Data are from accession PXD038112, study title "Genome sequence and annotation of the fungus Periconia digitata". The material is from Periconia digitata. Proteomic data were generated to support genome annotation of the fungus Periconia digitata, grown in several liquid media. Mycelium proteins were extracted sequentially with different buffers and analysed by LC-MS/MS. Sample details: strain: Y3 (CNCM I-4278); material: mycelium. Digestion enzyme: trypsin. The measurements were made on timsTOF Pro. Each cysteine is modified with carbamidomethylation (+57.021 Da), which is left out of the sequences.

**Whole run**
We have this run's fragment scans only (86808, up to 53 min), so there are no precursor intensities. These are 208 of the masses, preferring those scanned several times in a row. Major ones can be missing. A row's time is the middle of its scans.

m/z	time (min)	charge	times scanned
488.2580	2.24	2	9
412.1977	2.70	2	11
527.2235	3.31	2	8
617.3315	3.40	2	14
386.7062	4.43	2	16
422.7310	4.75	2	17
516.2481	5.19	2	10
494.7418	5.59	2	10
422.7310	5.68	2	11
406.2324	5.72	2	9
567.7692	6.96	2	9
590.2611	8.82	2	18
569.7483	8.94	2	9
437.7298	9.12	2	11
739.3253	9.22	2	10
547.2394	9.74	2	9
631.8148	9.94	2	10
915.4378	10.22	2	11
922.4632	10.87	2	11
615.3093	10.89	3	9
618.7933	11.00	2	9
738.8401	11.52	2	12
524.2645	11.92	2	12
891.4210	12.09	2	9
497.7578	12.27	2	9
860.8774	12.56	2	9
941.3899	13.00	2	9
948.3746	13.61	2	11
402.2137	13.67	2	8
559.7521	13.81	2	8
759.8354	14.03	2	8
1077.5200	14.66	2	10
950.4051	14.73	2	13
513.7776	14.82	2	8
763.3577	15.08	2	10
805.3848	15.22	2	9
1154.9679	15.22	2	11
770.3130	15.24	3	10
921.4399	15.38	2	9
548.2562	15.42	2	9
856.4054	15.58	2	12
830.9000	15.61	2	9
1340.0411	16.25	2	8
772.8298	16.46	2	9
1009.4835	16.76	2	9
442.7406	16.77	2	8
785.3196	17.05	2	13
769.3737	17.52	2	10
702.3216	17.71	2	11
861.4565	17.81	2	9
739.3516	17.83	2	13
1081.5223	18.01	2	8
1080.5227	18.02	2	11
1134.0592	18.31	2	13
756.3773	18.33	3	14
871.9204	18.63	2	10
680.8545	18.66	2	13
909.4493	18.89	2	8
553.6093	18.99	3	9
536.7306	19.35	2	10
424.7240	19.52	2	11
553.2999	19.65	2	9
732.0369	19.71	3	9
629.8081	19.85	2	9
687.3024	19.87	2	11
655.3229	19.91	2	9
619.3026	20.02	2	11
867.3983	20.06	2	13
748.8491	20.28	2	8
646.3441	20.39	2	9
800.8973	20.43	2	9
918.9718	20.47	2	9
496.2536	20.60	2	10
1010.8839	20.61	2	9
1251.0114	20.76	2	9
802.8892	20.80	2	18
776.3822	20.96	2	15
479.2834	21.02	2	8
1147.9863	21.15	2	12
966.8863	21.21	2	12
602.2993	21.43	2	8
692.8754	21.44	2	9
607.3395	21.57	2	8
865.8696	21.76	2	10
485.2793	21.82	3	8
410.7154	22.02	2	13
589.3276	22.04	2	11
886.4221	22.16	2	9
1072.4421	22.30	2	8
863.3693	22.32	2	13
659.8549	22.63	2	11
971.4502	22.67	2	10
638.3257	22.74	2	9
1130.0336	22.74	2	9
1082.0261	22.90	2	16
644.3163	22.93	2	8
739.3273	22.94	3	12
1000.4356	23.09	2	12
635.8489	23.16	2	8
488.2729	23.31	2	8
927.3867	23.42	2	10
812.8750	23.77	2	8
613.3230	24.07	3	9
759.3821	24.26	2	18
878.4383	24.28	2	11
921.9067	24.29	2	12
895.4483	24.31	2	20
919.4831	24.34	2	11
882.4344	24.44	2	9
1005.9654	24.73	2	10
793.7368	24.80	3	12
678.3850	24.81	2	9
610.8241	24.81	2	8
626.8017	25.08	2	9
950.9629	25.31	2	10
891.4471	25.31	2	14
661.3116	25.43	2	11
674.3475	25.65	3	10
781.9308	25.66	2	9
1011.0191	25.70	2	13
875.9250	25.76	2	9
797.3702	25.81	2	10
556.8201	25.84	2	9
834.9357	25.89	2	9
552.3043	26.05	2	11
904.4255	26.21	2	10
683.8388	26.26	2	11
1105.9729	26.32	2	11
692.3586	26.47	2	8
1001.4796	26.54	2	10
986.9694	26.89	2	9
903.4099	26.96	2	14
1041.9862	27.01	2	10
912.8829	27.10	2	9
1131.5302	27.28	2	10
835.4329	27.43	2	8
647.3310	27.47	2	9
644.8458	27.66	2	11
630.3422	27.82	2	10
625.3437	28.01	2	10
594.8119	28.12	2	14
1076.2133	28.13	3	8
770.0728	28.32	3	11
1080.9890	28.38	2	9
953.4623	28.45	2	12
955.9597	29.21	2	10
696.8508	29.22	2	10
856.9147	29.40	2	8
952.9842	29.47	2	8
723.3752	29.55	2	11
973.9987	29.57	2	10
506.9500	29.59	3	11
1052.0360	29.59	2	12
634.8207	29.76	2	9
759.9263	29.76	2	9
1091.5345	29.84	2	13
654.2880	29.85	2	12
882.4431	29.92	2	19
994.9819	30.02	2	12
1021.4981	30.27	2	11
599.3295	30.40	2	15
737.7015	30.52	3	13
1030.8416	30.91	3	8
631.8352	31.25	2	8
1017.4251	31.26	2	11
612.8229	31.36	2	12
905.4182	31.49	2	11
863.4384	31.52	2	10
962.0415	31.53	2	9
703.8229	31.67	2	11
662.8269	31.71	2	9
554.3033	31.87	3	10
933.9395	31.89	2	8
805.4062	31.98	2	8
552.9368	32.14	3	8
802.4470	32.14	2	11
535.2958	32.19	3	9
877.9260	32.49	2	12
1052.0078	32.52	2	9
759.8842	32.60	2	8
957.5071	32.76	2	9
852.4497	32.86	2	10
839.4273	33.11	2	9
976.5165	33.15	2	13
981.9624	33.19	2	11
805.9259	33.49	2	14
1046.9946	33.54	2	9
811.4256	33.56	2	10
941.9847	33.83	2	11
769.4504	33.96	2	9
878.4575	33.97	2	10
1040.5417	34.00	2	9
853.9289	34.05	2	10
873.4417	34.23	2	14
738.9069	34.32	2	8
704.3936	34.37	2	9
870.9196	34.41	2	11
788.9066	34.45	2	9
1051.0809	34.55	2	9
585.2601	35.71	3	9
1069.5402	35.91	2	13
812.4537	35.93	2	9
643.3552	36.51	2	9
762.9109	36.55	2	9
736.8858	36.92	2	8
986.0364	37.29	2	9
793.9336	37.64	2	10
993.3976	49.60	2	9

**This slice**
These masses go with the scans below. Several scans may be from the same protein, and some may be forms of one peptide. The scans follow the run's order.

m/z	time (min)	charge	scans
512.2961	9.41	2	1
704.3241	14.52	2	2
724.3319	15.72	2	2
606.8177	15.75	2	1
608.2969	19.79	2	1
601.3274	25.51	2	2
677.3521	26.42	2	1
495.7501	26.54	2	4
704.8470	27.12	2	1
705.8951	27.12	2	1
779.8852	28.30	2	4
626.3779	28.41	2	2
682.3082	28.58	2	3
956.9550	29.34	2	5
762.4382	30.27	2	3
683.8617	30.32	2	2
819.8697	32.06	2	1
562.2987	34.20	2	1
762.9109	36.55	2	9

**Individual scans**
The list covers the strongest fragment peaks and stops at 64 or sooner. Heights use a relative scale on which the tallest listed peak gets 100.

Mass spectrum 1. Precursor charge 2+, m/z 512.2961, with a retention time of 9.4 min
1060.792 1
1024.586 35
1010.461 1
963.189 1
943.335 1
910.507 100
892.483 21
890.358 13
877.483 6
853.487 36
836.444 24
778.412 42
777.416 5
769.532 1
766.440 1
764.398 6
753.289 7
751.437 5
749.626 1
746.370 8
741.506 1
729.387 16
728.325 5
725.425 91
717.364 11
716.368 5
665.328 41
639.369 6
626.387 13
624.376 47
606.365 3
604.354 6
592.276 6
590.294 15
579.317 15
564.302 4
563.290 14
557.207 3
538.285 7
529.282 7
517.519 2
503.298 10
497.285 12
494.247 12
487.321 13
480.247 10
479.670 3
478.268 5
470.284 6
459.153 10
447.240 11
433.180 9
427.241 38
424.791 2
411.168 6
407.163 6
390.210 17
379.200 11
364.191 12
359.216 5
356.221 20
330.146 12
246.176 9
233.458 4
Assignment: LGQTHLQVK 98%
Identified fragments:
| m/z | ion |
|---|---|
| 910.507 | y8 |
| 725.425 | y6 |
| 624.376 | y5 |
| 778.412 | b7 |
| 427.241 | y7++ |
| 853.487 | y7 |
| 836.444 | y7-NH3 |
| 892.483 | y8-H2O |
| 487.321 | y4 |
| 447.240 | y8-NH3++ |
| 503.298 | precursor-H2O++ |
| 246.176 | y2 |
| 877.483 | b8 |

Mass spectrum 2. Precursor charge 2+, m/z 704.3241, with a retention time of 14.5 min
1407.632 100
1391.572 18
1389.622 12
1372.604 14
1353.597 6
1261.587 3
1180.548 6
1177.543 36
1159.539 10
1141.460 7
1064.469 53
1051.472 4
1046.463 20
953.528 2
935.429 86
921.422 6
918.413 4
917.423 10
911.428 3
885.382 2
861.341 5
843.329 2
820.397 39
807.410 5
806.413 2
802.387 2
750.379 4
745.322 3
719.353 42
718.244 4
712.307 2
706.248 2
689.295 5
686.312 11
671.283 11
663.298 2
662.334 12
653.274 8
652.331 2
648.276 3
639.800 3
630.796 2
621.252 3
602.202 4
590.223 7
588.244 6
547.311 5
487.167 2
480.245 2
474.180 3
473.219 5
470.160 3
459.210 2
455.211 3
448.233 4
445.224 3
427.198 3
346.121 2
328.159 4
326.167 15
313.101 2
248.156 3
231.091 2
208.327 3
Assignment: ETIEDTGDAEVTK 99%
Identified fragments:
| m/z | ion |
|---|---|
| 1407.632 | precursor |
| 935.429 | y9 |
| 1064.469 | y10 |
| 719.353 | y7 |
| 820.397 | y8 |
| 1177.543 | y11 |
| 1046.463 | y10-H2O |
| 326.167 | b3-H2O |
| 662.334 | y6 |
| 671.283 | b6-H2O |
| 917.423 | y9-H2O |
| 1159.539 | y11-H2O |
| 588.244 | b5 |
| 473.219 | b4 |
| 689.295 | b6 |
| 547.311 | y5 |
| 861.341 | b8 |
| 918.413 | y9-NH3 |
| 455.211 | b4-H2O |
| 639.800 | y12++ |
| 248.156 | y2 |
| 445.224 | a4 |
| 1261.587 | y12-NH3 |
| 843.329 | b8-H2O |
| 802.387 | y8-H2O |
| 459.210 | y9-H2O++ |
| 630.796 | y12-H2O++ |
| 346.121 | EDT internal |

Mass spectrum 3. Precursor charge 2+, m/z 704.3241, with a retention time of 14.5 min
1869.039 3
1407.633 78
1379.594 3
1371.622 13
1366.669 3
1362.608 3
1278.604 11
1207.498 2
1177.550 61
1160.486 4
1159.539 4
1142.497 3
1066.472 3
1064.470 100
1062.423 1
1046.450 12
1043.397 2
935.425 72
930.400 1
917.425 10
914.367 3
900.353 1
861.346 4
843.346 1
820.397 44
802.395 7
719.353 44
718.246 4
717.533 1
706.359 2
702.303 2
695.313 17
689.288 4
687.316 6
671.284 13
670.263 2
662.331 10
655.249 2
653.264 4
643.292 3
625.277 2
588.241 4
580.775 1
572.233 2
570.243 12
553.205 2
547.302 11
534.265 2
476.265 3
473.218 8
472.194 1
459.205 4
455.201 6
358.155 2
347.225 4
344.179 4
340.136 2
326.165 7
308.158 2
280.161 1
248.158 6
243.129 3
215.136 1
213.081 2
The same precursor as scan 2 and at about the same time. The peaks in common include scan 2's y2, y5, y6, y7, y8, y9, y10 and y11.
Assignment: ETIEDTGDAEVTK 99%
Identified fragments:
| m/z | ion |
|---|---|
| 1064.470 | y10 |
| 1407.633 | precursor |
| 935.425 | y9 |
| 1177.550 | y11 |
| 719.353 | y7 |
| 820.397 | y8 |
| 695.313 | precursor-H2O++ |
| 671.284 | b6-H2O |
| 1046.450 | y10-H2O |
| 570.243 | b5-H2O |
| 547.302 | y5 |
| 1278.604 | y12 |
| 662.331 | y6 |
| 917.425 | y9-H2O |
| 473.218 | b4 |
| 326.165 | b3-H2O |
| 802.395 | y8-H2O |
| 248.158 | y2 |
| 455.201 | b4-H2O |
| 344.179 | b3 |
| 459.205 | y9-H2O++ |
| 1159.539 | y11-H2O |
| 689.288 | b6 |
| 347.225 | y3 |
| 1160.486 | b11 |
| 588.241 | b5 |
| 861.346 | b8 |
| 476.265 | y4 |
| 914.367 | b9-H2O |
| 1142.497 | b11-H2O |
| 1043.397 | b10-H2O |
| 358.155 | IED internal |
| 215.136 | TI internal |
| 580.775 | y11-NH3++ |
| 843.346 | b8-H2O |

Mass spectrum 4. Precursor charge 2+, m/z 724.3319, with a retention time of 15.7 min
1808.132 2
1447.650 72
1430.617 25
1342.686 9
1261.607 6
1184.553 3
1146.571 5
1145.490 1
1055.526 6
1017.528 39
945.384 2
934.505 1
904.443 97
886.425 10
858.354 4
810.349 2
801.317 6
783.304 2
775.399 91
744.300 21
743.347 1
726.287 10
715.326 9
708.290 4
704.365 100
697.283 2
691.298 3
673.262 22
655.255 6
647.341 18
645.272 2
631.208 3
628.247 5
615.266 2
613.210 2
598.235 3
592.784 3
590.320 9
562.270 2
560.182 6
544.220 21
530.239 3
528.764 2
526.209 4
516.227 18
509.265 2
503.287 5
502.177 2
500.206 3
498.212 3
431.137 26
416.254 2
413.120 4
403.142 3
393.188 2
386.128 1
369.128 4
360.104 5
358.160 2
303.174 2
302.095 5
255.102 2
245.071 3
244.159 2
Assignment: ADDEIEAGGSSLQR 99%
Identified fragments:
| m/z | ion |
|---|---|
| 704.365 | y7 |
| 904.443 | y9 |
| 775.399 | y8 |
| 1447.650 | precursor |
| 1017.528 | y10 |
| 431.137 | b4 |
| 673.262 | b6 |
| 744.300 | b7 |
| 544.220 | b5 |
| 516.227 | a5 |
| 647.341 | y6 |
| 726.287 | b7-H2O |
| 886.425 | y9-H2O |
| 590.320 | y5 |
| 715.326 | precursor-H2O++ |
| 1261.607 | y12 |
| 801.317 | b8 |
| 655.255 | b6-H2O |
| 503.287 | y4 |
| 1146.571 | y11 |
| 302.095 | b3 |
| 526.209 | b5-H2O |
| 413.120 | b4-H2O |
| 858.354 | b9 |
| 403.142 | a4 |
| 358.160 | DEI internal |
| 783.304 | b8-H2O |
| 945.384 | b10 |
| 303.174 | y2 |
| 416.254 | y3 |
| 509.265 | y10++ |
| 1145.490 | b12 |

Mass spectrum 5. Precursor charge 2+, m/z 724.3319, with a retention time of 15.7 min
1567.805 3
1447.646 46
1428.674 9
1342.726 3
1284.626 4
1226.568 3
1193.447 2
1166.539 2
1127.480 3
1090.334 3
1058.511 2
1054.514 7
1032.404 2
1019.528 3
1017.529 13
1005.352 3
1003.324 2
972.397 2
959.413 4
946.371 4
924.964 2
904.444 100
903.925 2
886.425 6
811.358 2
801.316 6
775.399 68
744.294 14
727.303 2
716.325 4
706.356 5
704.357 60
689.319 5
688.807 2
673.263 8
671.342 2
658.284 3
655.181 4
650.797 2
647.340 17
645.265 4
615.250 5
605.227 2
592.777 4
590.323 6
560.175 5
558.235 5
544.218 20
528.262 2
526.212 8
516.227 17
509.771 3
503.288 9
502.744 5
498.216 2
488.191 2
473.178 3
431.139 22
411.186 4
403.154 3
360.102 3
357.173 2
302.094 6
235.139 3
Same precursor as scan 4 and at about the same time. Shared peaks include scan 4's b8, y4, y5, y6, y7, y8, y9 and y10.
Assignment: ADDEIEAGGSSLQR 99%
Identified fragments:
| m/z | ion |
|---|---|
| 904.444 | y9 |
| 775.399 | y8 |
| 704.357 | y7 |
| 1447.646 | precursor |
| 431.139 | b4 |
| 544.218 | b5 |
| 516.227 | a5 |
| 647.340 | y6 |
| 744.294 | b7 |
| 1017.529 | y10 |
| 503.288 | y4 |
| 673.263 | b6 |
| 526.212 | b5-H2O |
| 302.094 | b3 |
| 590.323 | y5 |
| 801.316 | b8 |
| 886.425 | y9-H2O |
| 645.265 | a6 |
| 360.102 | DDE internal |
| 1127.480 | b12-H2O |
| 1032.404 | b11 |
| 688.807 | y13++ |

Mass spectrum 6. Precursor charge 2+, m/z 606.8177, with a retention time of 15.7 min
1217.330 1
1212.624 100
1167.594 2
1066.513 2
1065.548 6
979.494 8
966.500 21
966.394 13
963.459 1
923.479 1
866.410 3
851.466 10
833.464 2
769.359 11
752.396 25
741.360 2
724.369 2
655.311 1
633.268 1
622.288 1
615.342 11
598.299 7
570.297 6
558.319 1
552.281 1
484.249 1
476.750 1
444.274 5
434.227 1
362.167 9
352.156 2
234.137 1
Assignment: FVDVHGNPISK 99%
Identified fragments:
| m/z | ion |
|---|---|
| 1212.624 | precursor |
| 752.396 | y7 |
| 966.500 | y9 |
| 769.359 | b7 |
| 615.342 | y6 |
| 851.466 | y8 |
| 362.167 | b3 |
| 979.494 | b9 |
| 598.299 | b5 |
| 570.297 | a5 |
| 1065.548 | y10 |
| 444.274 | y4 |
| 866.410 | b8 |
| 833.464 | y8-H2O |
| 1066.513 | b10 |
| 741.360 | a7 |
| 352.156 | DVH internal |
| 655.311 | b6 |
| 558.319 | y5 |

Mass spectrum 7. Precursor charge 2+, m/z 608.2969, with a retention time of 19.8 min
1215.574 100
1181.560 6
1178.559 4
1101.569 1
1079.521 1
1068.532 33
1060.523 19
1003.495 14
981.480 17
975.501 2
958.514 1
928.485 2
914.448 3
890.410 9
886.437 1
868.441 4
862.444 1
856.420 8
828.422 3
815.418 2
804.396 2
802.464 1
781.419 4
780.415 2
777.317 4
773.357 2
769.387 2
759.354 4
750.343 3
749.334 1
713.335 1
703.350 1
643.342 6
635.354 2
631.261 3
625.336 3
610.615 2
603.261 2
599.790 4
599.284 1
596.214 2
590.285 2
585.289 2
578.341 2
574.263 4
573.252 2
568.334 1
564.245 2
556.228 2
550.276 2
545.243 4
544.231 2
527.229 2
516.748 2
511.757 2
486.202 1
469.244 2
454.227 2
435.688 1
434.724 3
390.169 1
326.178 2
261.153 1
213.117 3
Assignment: FSGGSHGFLIGH 99%
Identified fragments:
| m/z | ion |
|---|---|
| 1068.532 | y11 |
| 1060.523 | b11 |
| 981.480 | y10 |
| 1003.495 | b10 |
| 890.410 | b9 |
| 545.243 | a6 |
| 777.317 | b8 |
| 599.790 | precursor-NH3++ |
| 780.415 | y7 |
| 975.501 | a10 |
| 573.252 | b6 |
| 326.178 | y3 |
| 749.334 | a8 |
| 599.284 | precursor-H2O++ |

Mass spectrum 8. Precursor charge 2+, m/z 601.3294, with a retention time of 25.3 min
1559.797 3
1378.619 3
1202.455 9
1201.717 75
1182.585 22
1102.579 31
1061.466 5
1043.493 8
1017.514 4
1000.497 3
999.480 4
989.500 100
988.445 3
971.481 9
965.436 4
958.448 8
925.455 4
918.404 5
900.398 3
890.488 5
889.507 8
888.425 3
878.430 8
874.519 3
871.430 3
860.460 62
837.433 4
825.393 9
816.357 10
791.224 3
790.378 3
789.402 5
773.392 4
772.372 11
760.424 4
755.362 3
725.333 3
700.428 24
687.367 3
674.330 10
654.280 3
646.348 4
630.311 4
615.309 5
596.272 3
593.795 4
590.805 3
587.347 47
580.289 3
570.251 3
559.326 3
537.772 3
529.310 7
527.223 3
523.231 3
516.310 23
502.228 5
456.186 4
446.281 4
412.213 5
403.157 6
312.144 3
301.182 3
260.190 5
Assignment: VLECLAAGGAIK 99%
Identified fragments:
| m/z | ion |
|---|---|
| 989.500 | y10 |
| 860.460 | y9 |
| 587.347 | y7 |
| 1102.579 | y11 |
| 700.428 | y8 |
| 516.310 | y6 |
| 971.481 | y10-H2O |
| 615.309 | b5 |
| 502.228 | b4 |
| 871.430 | b9 |

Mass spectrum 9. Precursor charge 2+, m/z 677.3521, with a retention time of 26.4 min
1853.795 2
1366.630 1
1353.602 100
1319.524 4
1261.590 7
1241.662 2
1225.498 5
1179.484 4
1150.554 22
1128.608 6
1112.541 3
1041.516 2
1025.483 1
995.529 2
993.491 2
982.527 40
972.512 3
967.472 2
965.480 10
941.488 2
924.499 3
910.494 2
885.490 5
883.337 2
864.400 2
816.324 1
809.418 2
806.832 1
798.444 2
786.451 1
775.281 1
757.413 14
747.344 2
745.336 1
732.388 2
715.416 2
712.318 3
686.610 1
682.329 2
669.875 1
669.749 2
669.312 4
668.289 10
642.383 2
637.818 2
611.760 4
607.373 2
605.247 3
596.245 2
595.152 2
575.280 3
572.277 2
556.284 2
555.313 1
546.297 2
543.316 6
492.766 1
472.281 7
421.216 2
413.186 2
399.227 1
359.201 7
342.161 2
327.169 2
Assignment: ELEPQDVALPSR 99%
Identified fragments:
| m/z | ion |
|---|---|
| 982.527 | y9 |
| 757.413 | y7 |
| 965.480 | y9-NH3 |
| 359.201 | y3 |
| 472.281 | y4 |
| 543.316 | y5 |
| 885.490 | y8 |
| 712.318 | b6 |
| 642.383 | y6 |
| 556.284 | y10++ |
| 864.400 | b8-H2O |

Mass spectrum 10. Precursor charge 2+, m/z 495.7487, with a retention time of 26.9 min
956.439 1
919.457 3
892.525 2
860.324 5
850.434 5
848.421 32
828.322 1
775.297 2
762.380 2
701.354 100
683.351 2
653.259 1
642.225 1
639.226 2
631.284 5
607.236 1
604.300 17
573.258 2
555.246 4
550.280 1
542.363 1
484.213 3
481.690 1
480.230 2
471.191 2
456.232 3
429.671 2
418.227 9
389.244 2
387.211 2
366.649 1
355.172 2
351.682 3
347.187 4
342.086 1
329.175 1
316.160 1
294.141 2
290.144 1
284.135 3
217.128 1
Assignment: AAFPWAEAK 99%
Identified fragments:
| m/z | ion |
|---|---|
| 701.354 | y6 |
| 848.421 | y7 |
| 604.300 | y5 |
| 418.227 | y4 |
| 555.246 | PWAEA internal |
| 347.187 | y3 |
| 284.135 | PW internal |
| 484.213 | PWAE internal |
| 919.457 | y8 |
| 683.351 | y6-H2O |
| 355.172 | PWA internal |
| 294.141 | y5-NH3++ |
| 329.175 | y3-H2O |
| 290.144 | b3 |
| 316.160 | AFP internal |

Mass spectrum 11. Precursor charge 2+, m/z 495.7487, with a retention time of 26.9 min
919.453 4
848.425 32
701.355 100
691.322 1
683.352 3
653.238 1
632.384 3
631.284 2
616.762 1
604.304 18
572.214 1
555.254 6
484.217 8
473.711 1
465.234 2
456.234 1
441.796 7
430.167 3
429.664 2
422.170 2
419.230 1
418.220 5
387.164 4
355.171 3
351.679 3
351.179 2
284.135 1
The same precursor as scan 10 and at about the same time. The peaks in common include scan 10's y4, y5, y6, y7 and y8.
Assignment: AAFPWAEAK 99%
Identified fragments:
| m/z | ion |
|---|---|
| 701.355 | y6 |
| 848.425 | y7 |
| 604.304 | y5 |
| 484.217 | PWAE internal |
| 555.254 | PWAEA internal |
| 418.220 | y4 |
| 387.164 | WAE internal |
| 919.453 | y8 |
| 355.171 | PWA internal |
| 683.352 | y6-H2O |
| 351.179 | y6++ |
| 284.135 | PW internal |

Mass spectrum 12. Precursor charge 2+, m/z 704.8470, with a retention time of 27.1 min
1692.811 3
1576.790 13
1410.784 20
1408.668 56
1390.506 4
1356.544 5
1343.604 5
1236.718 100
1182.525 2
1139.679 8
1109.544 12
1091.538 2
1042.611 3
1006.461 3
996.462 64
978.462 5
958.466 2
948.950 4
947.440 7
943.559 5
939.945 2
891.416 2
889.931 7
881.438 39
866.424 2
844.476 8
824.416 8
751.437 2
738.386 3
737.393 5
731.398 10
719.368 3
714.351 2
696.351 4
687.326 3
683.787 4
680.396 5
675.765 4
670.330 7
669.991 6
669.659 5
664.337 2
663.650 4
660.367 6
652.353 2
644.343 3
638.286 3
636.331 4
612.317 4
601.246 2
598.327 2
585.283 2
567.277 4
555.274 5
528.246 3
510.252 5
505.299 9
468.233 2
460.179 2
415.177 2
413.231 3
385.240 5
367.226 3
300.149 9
Assignment: EGLIDGSTMTVTGK 99%
Identified fragments:
| m/z | ion |
|---|---|
| 996.462 | y10 |
| 881.438 | y9 |
| 1109.544 | y11 |
| 505.299 | y5 |
| 824.416 | y8 |
| 510.252 | b5-H2O |
| 737.393 | y7 |
| 555.274 | y11++ |
| 978.462 | y10-H2O |
| 636.331 | y6 |
| 567.277 | b6-H2O |
| 696.351 | precursor-NH3++ |
| 719.368 | y7-H2O |
| 1091.538 | y11-H2O |
| 585.283 | b6 |

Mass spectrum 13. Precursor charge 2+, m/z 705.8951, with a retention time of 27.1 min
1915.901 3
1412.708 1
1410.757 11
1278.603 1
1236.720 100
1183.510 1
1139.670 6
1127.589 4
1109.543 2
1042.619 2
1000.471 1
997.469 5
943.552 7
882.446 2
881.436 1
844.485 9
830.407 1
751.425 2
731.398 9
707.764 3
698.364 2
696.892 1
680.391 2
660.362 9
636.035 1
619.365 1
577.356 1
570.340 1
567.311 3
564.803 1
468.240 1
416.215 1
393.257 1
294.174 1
Assignment: SSPPVVLAPSSTLR 99%
Identified fragments:
| m/z | ion |
|---|---|
| 1236.720 | y12 |
| 844.485 | y8 |
| 731.398 | y7 |
| 660.362 | y6 |
| 943.552 | y9 |
| 1139.670 | y11 |
| 567.311 | b6 |
| 751.425 | b8 |
| 680.391 | b7 |
| 1042.619 | y10 |
| 570.340 | y11++ |
| 696.892 | precursor-H2O++ |
| 468.240 | b5 |

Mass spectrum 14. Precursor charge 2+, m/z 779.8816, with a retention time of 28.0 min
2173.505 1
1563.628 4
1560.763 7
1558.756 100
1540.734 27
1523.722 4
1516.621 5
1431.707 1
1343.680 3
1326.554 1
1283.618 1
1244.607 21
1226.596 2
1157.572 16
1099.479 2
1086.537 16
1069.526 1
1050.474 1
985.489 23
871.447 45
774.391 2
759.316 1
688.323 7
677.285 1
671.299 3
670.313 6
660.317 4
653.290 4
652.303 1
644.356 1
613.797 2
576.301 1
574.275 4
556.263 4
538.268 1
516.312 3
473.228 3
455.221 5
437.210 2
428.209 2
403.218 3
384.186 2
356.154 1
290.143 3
Assignment: AGSVSATNPEELLDR 99%
Identified fragments:
| m/z | ion |
|---|---|
| 1558.756 | precursor |
| 871.447 | y7 |
| 985.489 | y8 |
| 1244.607 | y11 |
| 1086.537 | y9 |
| 1157.572 | y10 |
| 688.323 | b8 |
| 670.313 | b8-H2O |
| 455.221 | b6-H2O |
| 556.263 | b7-H2O |
| 574.275 | b7 |
| 473.228 | b6 |
| 671.299 | b8-NH3 |
| 516.312 | y4 |
| 1343.680 | y12 |
| 290.143 | y2 |
| 613.797 | y11-H2O++ |
| 384.186 | b5-H2O |
| 774.391 | y6 |
| 1226.596 | y11-H2O |

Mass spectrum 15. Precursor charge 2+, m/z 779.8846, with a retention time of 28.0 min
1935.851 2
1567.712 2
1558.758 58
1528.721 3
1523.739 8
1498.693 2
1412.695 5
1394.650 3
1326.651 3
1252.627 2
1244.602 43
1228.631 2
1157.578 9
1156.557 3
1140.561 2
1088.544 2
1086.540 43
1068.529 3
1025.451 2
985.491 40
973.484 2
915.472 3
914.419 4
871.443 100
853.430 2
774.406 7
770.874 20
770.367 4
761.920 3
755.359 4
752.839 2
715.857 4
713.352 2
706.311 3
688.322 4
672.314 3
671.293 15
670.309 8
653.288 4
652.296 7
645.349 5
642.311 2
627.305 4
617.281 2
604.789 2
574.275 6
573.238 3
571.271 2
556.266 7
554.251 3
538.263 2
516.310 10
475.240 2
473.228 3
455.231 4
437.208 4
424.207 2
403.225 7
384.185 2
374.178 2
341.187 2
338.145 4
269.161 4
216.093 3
The same precursor as scan 14 and at about the same time. The peaks in common include scan 14's b8, y4, y6, y7, y8, y9, y10 and y11.
Assignment: AGSVSATNPEELLDR 99%
Identified fragments:
| m/z | ion |
|---|---|
| 871.443 | y7 |
| 1558.758 | precursor |
| 1086.540 | y9 |
| 1244.602 | y11 |
| 985.491 | y8 |
| 770.874 | precursor-H2O++ |
| 671.293 | b8-NH3 |
| 516.310 | y4 |
| 1157.578 | y10 |
| 670.309 | b8-H2O |
| 774.406 | y6 |
| 403.225 | y3 |
| 556.266 | b7-H2O |
| 574.275 | b7 |
| 645.349 | y5 |
| 1412.695 | y13-H2O |
| 715.857 | y13++ |
| 688.322 | b8 |
| 914.419 | b10 |
| 455.231 | b6-H2O |
| 1156.557 | b12 |
| 1326.651 | y12-NH3 |
| 473.228 | b6 |
| 216.093 | b3 |
| 1068.529 | y9-H2O |
| 384.185 | b5-H2O |
| 1025.451 | b11-H2O |
| 1140.561 | y10-NH3 |
| 1252.627 | b13-NH3 |
| 853.430 | y7-H2O |

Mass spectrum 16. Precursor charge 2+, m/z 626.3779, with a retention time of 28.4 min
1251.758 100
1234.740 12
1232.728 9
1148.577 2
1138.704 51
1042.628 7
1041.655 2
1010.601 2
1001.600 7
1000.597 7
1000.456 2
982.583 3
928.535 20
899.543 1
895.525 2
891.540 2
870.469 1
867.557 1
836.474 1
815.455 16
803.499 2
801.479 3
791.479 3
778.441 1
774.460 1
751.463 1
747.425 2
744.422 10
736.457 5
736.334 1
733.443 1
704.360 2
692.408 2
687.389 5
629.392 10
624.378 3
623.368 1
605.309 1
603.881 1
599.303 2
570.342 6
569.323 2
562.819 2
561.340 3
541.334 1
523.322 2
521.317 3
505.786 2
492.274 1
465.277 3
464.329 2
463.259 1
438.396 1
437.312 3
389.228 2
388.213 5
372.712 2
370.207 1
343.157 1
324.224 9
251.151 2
Assignment: IPLLADLKPSGK 99%
Identified fragments:
| m/z | ion |
|---|---|
| 1251.758 | precursor |
| 928.535 | y9 |
| 815.455 | y8 |
| 744.422 | y7 |
| 629.392 | y6 |
| 324.224 | b3 |
| 736.457 | b7 |
| 388.213 | y4 |
| 437.312 | b4 |
| 521.317 | y10++ |
| 561.340 | y11-NH3++ |
| 372.712 | y7++ |
| 370.207 | y4-H2O |
| 623.368 | b6 |

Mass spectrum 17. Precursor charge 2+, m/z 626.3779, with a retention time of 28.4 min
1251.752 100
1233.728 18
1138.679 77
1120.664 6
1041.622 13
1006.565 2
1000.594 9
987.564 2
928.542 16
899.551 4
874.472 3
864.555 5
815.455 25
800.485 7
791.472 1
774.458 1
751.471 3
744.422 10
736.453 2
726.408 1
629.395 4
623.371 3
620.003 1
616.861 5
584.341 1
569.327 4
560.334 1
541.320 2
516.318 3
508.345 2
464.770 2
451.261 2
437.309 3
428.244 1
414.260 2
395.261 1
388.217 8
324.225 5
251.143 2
The same precursor as scan 16 and at about the same time. Shared peaks include scan 16's b4, b6, b7, y4, y6, y7, y8 and y9.
Assignment: IPLLADLKPSGK 99%
Identified fragments:
| m/z | ion |
|---|---|
| 1251.752 | precursor |
| 1138.679 | y11 |
| 815.455 | y8 |
| 928.542 | y9 |
| 1041.622 | y10 |
| 744.422 | y7 |
| 388.217 | y4 |
| 1120.664 | y11-H2O |
| 864.555 | b8 |
| 324.225 | b3 |
| 629.395 | y6 |
| 437.309 | b4 |
| 623.371 | b6 |
| 516.318 | y5 |
| 736.453 | b7 |
| 508.345 | b5 |
| 464.770 | y9++ |
| 726.408 | y7-H2O |
| 395.261 | PLLA internal |
| 428.244 | ADLK internal |
Another precursor seems to contribute: IHTVIGAVVDVK [z=2] - b4 451.261, b8 791.472, y8 800.485, y9 899.551, y10 1000.594

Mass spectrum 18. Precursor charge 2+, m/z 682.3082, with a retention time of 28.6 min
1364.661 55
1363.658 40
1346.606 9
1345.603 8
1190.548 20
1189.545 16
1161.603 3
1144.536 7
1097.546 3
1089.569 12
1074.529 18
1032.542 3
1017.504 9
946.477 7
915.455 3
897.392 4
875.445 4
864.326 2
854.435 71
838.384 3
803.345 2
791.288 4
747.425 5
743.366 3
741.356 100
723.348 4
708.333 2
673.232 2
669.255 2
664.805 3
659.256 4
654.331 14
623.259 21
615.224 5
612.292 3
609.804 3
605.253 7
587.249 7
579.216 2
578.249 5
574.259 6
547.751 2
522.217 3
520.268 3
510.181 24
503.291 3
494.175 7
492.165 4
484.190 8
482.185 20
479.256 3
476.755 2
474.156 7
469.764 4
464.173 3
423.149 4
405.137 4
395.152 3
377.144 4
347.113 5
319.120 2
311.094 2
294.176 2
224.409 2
Assignment: SSDGYISATGMFK 99%
Identified fragments:
| m/z | ion |
|---|---|
| 741.356 | y7 |
| 854.435 | y8 |
| 510.181 | b5 |
| 623.259 | b6 |
| 1190.548 | y11 iso1 |
| 482.185 | a5 |
| 1074.529 | y10 |
| 1189.545 | y11 |
| 654.331 | y6 |
| 1017.504 | y9 |
| 605.253 | b6-H2O |
| 347.113 | b4 |
| 723.348 | y7-H2O |
| 492.165 | b5-H2O |
| 423.149 | SDGY internal |
| 294.176 | y2 |
| 319.120 | a4 |

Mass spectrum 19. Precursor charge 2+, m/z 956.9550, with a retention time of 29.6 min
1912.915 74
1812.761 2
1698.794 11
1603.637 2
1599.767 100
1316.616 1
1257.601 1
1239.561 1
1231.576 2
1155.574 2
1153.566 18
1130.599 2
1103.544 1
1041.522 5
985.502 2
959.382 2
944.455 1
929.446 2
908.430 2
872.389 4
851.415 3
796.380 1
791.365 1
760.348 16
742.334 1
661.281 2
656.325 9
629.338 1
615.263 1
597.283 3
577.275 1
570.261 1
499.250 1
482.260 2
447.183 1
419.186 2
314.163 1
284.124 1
Assignment: VDVPADYPALSEPEDPAK 90%
Identified fragments:
| m/z | ion |
|---|---|
| 1599.767 | y15 |
| 1912.915 | precursor |
| 1153.566 | y11 |
| 760.348 | b7 |
| 1698.794 | y16 |
| 656.325 | y6 |
| 1041.522 | b10 |
| 872.389 | y8 |
| 597.283 | b6 |
| 985.502 | y9 |
| 482.260 | b5 |
| 1316.616 | y12 |
| 284.124 | PAD internal |
| 742.334 | b7-H2O |
| 1257.601 | b12 |
| 791.365 | y15-H2O++ |
| 447.183 | PADY internal |

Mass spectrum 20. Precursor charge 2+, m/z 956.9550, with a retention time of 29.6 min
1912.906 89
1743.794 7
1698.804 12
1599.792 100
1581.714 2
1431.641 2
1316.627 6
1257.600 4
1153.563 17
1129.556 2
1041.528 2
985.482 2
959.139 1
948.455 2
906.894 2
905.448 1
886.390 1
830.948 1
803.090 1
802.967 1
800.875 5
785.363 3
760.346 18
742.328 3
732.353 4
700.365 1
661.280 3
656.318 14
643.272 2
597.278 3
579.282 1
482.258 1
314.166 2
Same precursor as scan 19 and at about the same time. The peaks in common include that scan's b7, b10, b12, y6, y9, y11, y12 and y16.
Assignment: VDVPADYPALSEPEDPAK 99%
Identified fragments:
| m/z | ion |
|---|---|
| 1912.906 | precursor |
| 760.346 | b7 |
| 1153.563 | y11 |
| 656.318 | y6 |
| 1698.804 | y16 |
| 1316.627 | y12 |
| 732.353 | a7 |
| 1257.600 | b12 |
| 597.278 | b6 |
| 742.328 | b7-H2O |
| 785.363 | y7 |
| 1431.641 | y13 |
| 314.166 | b3 |
| 985.482 | y9 |
| 1041.528 | b10 |
| 948.455 | precursor-NH3++ |
| 1581.714 | y15-H2O |
| 482.258 | b5 |
| 579.282 | b6-H2O |

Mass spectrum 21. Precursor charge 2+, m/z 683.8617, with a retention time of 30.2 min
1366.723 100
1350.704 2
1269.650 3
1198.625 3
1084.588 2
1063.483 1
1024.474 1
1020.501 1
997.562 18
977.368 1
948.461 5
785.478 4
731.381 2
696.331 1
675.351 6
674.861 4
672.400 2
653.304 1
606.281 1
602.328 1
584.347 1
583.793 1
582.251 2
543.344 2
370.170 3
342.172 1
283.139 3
Assignment: PANSPDIEVLVGR 90%
Identified fragments:
| m/z | ion |
|---|---|
| 1366.723 | precursor |
| 997.562 | y9 |
| 675.351 | precursor-NH3++ |
| 785.478 | y7 |
| 674.861 | precursor-H2O++ |
| 370.170 | b4 |
| 1198.625 | y11 |
| 1269.650 | y12 |
| 283.139 | b3 |
| 672.400 | y6 |
| 1084.588 | y10 |
| 582.251 | b6 |

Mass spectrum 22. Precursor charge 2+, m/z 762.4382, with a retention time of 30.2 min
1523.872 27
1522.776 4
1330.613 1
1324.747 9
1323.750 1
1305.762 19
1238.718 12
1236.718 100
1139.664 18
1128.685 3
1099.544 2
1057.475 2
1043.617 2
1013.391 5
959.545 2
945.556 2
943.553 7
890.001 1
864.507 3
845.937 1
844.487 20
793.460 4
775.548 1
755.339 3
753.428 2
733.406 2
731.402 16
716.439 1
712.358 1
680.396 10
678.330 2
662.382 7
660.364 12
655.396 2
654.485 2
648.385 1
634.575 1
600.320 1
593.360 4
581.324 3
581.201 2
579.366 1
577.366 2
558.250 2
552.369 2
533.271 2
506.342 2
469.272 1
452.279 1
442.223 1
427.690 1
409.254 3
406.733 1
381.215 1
Relative to scan 13, the neutral mass is about 113.09 Da heavier. Recurring here: scan 13's y6, y7, y8, y9, y11 and y12. Moved by the same mass: that scan's b5 to 581.324 (b6 here), b6 to 680.396 (b7 here), b8 to 864.507 (b9 here).
Assignment: LSSPPVVLAPSSTLR 99%
Identified fragments:
| m/z | ion |
|---|---|
| 1236.718 | y12 |
| 1523.872 | precursor |
| 844.487 | y8 |
| 1305.762 | y13-H2O |
| 1139.664 | y11 |
| 731.402 | y7 |
| 660.364 | y6 |
| 680.396 | b7 |
| 662.382 | y13++ |
| 943.553 | y9 |
| 864.507 | b9 |
| 581.324 | b6 |
| 577.366 | PPVVLA internal |
| 753.428 | precursor-H2O++ |
| 1323.750 | y13 |

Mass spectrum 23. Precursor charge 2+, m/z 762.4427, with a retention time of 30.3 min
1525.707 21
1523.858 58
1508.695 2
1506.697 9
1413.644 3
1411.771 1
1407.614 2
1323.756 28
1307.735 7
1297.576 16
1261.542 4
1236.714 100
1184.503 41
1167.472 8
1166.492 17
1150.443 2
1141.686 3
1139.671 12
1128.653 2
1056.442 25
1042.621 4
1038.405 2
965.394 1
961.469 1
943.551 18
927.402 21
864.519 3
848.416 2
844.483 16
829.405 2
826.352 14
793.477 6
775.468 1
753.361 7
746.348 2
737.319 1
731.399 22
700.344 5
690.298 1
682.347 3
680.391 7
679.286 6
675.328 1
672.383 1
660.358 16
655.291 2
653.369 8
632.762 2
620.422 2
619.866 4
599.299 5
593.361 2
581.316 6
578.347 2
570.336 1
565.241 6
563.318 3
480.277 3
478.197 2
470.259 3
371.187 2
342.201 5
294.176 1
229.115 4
Same precursor as scan 22 and at about the same time. Recurring here: that scan's b9, y6, y7, y8, y9, y11, y12 and y13.
Assignment: LSSPPVVLAPSSTLR 99%
Identified fragments:
| m/z | ion |
|---|---|
| 1236.714 | y12 |
| 1323.756 | y13 |
| 731.399 | y7 |
| 943.551 | y9 |
| 660.358 | y6 |
| 844.483 | y8 |
| 1139.671 | y11 |
| 653.369 | y13-H2O++ |
| 680.391 | b7 |
| 793.477 | b8 |
| 1042.621 | y10 |
| 864.519 | b9 |
| 563.318 | y5 |
| 570.336 | y11++ |
| 775.468 | b8-H2O |
Another precursor seems to contribute: DLIQETFNSTDDK [z=2] - b2 229.115, b3 342.201, b4 470.259, y5 565.241, b5 599.299, y6 679.286, b6 700.344, y7 826.352, y8 927.402, y9 1056.442, y10 1184.503, y11 1297.576

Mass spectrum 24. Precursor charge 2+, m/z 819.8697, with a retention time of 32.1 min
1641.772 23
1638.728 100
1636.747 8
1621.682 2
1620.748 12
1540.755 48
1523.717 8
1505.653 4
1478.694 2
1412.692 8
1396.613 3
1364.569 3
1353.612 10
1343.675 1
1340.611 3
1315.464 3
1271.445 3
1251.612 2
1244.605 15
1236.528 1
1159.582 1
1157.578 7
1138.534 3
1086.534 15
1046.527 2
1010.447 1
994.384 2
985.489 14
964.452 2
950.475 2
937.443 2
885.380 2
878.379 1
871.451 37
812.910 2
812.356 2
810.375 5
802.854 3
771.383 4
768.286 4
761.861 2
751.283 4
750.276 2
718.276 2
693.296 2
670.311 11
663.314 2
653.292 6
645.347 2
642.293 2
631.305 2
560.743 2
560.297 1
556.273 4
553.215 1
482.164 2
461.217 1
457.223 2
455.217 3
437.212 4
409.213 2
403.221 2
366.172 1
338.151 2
Relative to scan 15, the neutral mass is about 79.97 Da heavier. The peaks in common include that scan's y5, y7, y8, y9, y10 and y11. Moved by the same mass: that scan's b8 to 768.286, b10 to 994.384, b12 to 1236.528.
Assignment: AGS[Phospho]VSATNPEELLDR 98%
Identified fragments:
| m/z | ion |
|---|---|
| 1638.728 | precursor |
| 871.451 | y7 |
| 1244.605 | y11 |
| 1086.534 | y9 |
| 985.489 | y8 |
| 670.311 | b8-H3PO4 |
| 1412.692 | y13-H3PO4 |
| 1157.578 | y10 |
| 768.286 | b8 |
| 556.273 | b7-H3PO4 |
| 455.217 | b6-H3PO4 |
| 1138.534 | b12-H3PO4 |
| 482.164 | b5 |
| 994.384 | b10 |
| 750.276 | b8-H2O |
| 645.347 | y5 |
| 1251.612 | b13-H3PO4 |
| 1236.528 | b12 |
| 1343.675 | y12 |

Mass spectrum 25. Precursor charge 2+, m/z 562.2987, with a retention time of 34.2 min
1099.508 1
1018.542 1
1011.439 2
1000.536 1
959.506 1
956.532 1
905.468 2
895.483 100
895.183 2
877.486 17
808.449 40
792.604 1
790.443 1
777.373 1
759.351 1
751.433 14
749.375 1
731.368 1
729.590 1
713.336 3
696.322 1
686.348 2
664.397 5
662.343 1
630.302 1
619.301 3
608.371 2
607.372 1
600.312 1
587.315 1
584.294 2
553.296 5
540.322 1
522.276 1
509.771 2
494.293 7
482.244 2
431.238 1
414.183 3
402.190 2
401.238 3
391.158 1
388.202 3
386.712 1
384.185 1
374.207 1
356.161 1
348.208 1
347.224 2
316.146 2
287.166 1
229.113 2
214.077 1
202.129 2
Assignment: DLSGSGIFSLK 99%
Identified fragments:
| m/z | ion |
|---|---|
| 895.483 | y9 |
| 808.449 | y8 |
| 877.486 | y9-H2O |
| 751.433 | y7 |
| 494.293 | y4 |
| 553.296 | precursor-H2O++ |
| 664.397 | y6 |
| 347.224 | y3 |
| 229.113 | b2 |
| 316.146 | b3 |
| 607.372 | y5 |
| 630.302 | b7 |
| 790.443 | y8-H2O |
| 749.375 | a8 |
| 759.351 | b8-H2O |
| 777.373 | b8 |

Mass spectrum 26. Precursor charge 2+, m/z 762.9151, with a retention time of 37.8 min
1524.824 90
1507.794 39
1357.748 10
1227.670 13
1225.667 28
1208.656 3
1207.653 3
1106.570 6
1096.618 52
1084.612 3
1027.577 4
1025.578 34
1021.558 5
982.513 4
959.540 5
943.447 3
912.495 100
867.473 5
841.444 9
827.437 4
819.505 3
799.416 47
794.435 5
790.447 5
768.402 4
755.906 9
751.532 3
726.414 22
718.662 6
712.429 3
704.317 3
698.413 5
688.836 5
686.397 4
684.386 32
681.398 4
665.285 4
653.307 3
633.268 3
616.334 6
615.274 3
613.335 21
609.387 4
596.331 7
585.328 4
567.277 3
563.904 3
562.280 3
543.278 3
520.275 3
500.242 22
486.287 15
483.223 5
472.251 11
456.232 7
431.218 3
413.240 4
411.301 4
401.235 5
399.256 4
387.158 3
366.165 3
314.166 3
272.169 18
Assignment: WIEALLDPTPIEK 99%
Identified fragments:
| m/z | ion |
|---|---|
| 912.495 | y8 |
| 1524.824 | precursor |
| 1096.618 | y10 |
| 799.416 | y7 |
| 1025.578 | y9 |
| 684.386 | y6 |
| 1225.667 | y11 |
| 500.242 | b4 |
| 726.414 | b6 |
| 613.335 | b5 |
| 272.169 | a2 |
| 486.287 | y4 |
| 472.251 | a4 |
| 841.444 | b7 |
| 413.240 | ALLD internal |
| 1208.656 | y11-NH3 |
| 1207.653 | y11-H2O |

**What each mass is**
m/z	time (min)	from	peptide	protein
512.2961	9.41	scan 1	LGQTHLQVK	HTH APSES-type domain-containing protein (A0A9W4U726)
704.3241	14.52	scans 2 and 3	ETIEDTGDAEVTK	HTH APSES-type domain-containing protein (A0A9W4U726)
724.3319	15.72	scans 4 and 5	ADDEIEAGGSSLQR	HTH APSES-type domain-containing protein (A0A9W4U726)
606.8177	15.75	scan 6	FVDVHGNPISK	CENP-C homolog (A0A9W4U9D0)
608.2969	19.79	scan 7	FSGGSHGFLIGH	dihydroxy-acid dehydratase (A0A9W4XN30)
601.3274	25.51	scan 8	VLECLAAGGAIK	dihydroxy-acid dehydratase (A0A9W4XN30)
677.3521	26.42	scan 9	ELEPQDVALPSR	CENP-C homolog (A0A9W4U9D0)
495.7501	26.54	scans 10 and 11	AAFPWAEAK	HTH APSES-type domain-containing protein (A0A9W4U726)
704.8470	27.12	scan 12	EGLIDGSTMTVTGK	dihydroxy-acid dehydratase (A0A9W4XN30)
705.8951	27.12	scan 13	SSPPVVLAPSSTLR	HTH APSES-type domain-containing protein (A0A9W4U726)
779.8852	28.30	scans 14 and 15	AGSVSATNPEELLDR	HTH APSES-type domain-containing protein (A0A9W4U726)
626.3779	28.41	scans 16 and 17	IPLLADLKPSGK	dihydroxy-acid dehydratase (A0A9W4XN30)
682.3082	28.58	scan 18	SSDGYISATGMFK	HTH APSES-type domain-containing protein (A0A9W4U726)
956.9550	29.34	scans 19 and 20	VDVPADYPALSEPEDPAK	HTH APSES-type domain-containing protein (A0A9W4U726)
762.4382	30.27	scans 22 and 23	LSSPPVVLAPSSTLR	HTH APSES-type domain-containing protein (A0A9W4U726)
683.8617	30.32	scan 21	PANSPDIEVLVGR	HTH APSES-type domain-containing protein (A0A9W4U726)
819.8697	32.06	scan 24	AGS[Phospho]VSATNPEELLDR	HTH APSES-type domain-containing protein (A0A9W4U726)
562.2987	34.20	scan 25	DLSGSGIFSLK	HTH APSES-type domain-containing protein (A0A9W4U726)
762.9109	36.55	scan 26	WIEALLDPTPIEK	HTH APSES-type domain-containing protein (A0A9W4U726)

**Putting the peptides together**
- Scans 1, 2, 3, 4, 5, 10, 11, 13, 14, 15, 18, 19, 20, 21, 22, 23, 24, 25 and 26: 12 peptides of HTH APSES-type domain-containing protein (PDIGIT_LOCUS1897, A0A9W4U726). These scans cover residues 19-31, 34-42, 72-82, 99-120, 163-175, 199-213, 249-263, 308-320, 325-342 and 373-386 of its 431 residues.
- Scans 6 and 9: 2 peptides of CENP-C homolog (PDIGIT_LOCUS4236, A0A9W4U9D0). These scans cover residues 407-417 and 443-454 of its 664 residues.
- Scans 7, 8, 12, 16 and 17: 4 peptides of dihydroxy-acid dehydratase (PDIGIT_LOCUS7596, A0A9W4XN30). These scans cover residues 273-284, 345-356, 378-391 and 517-528 of its 604 residues.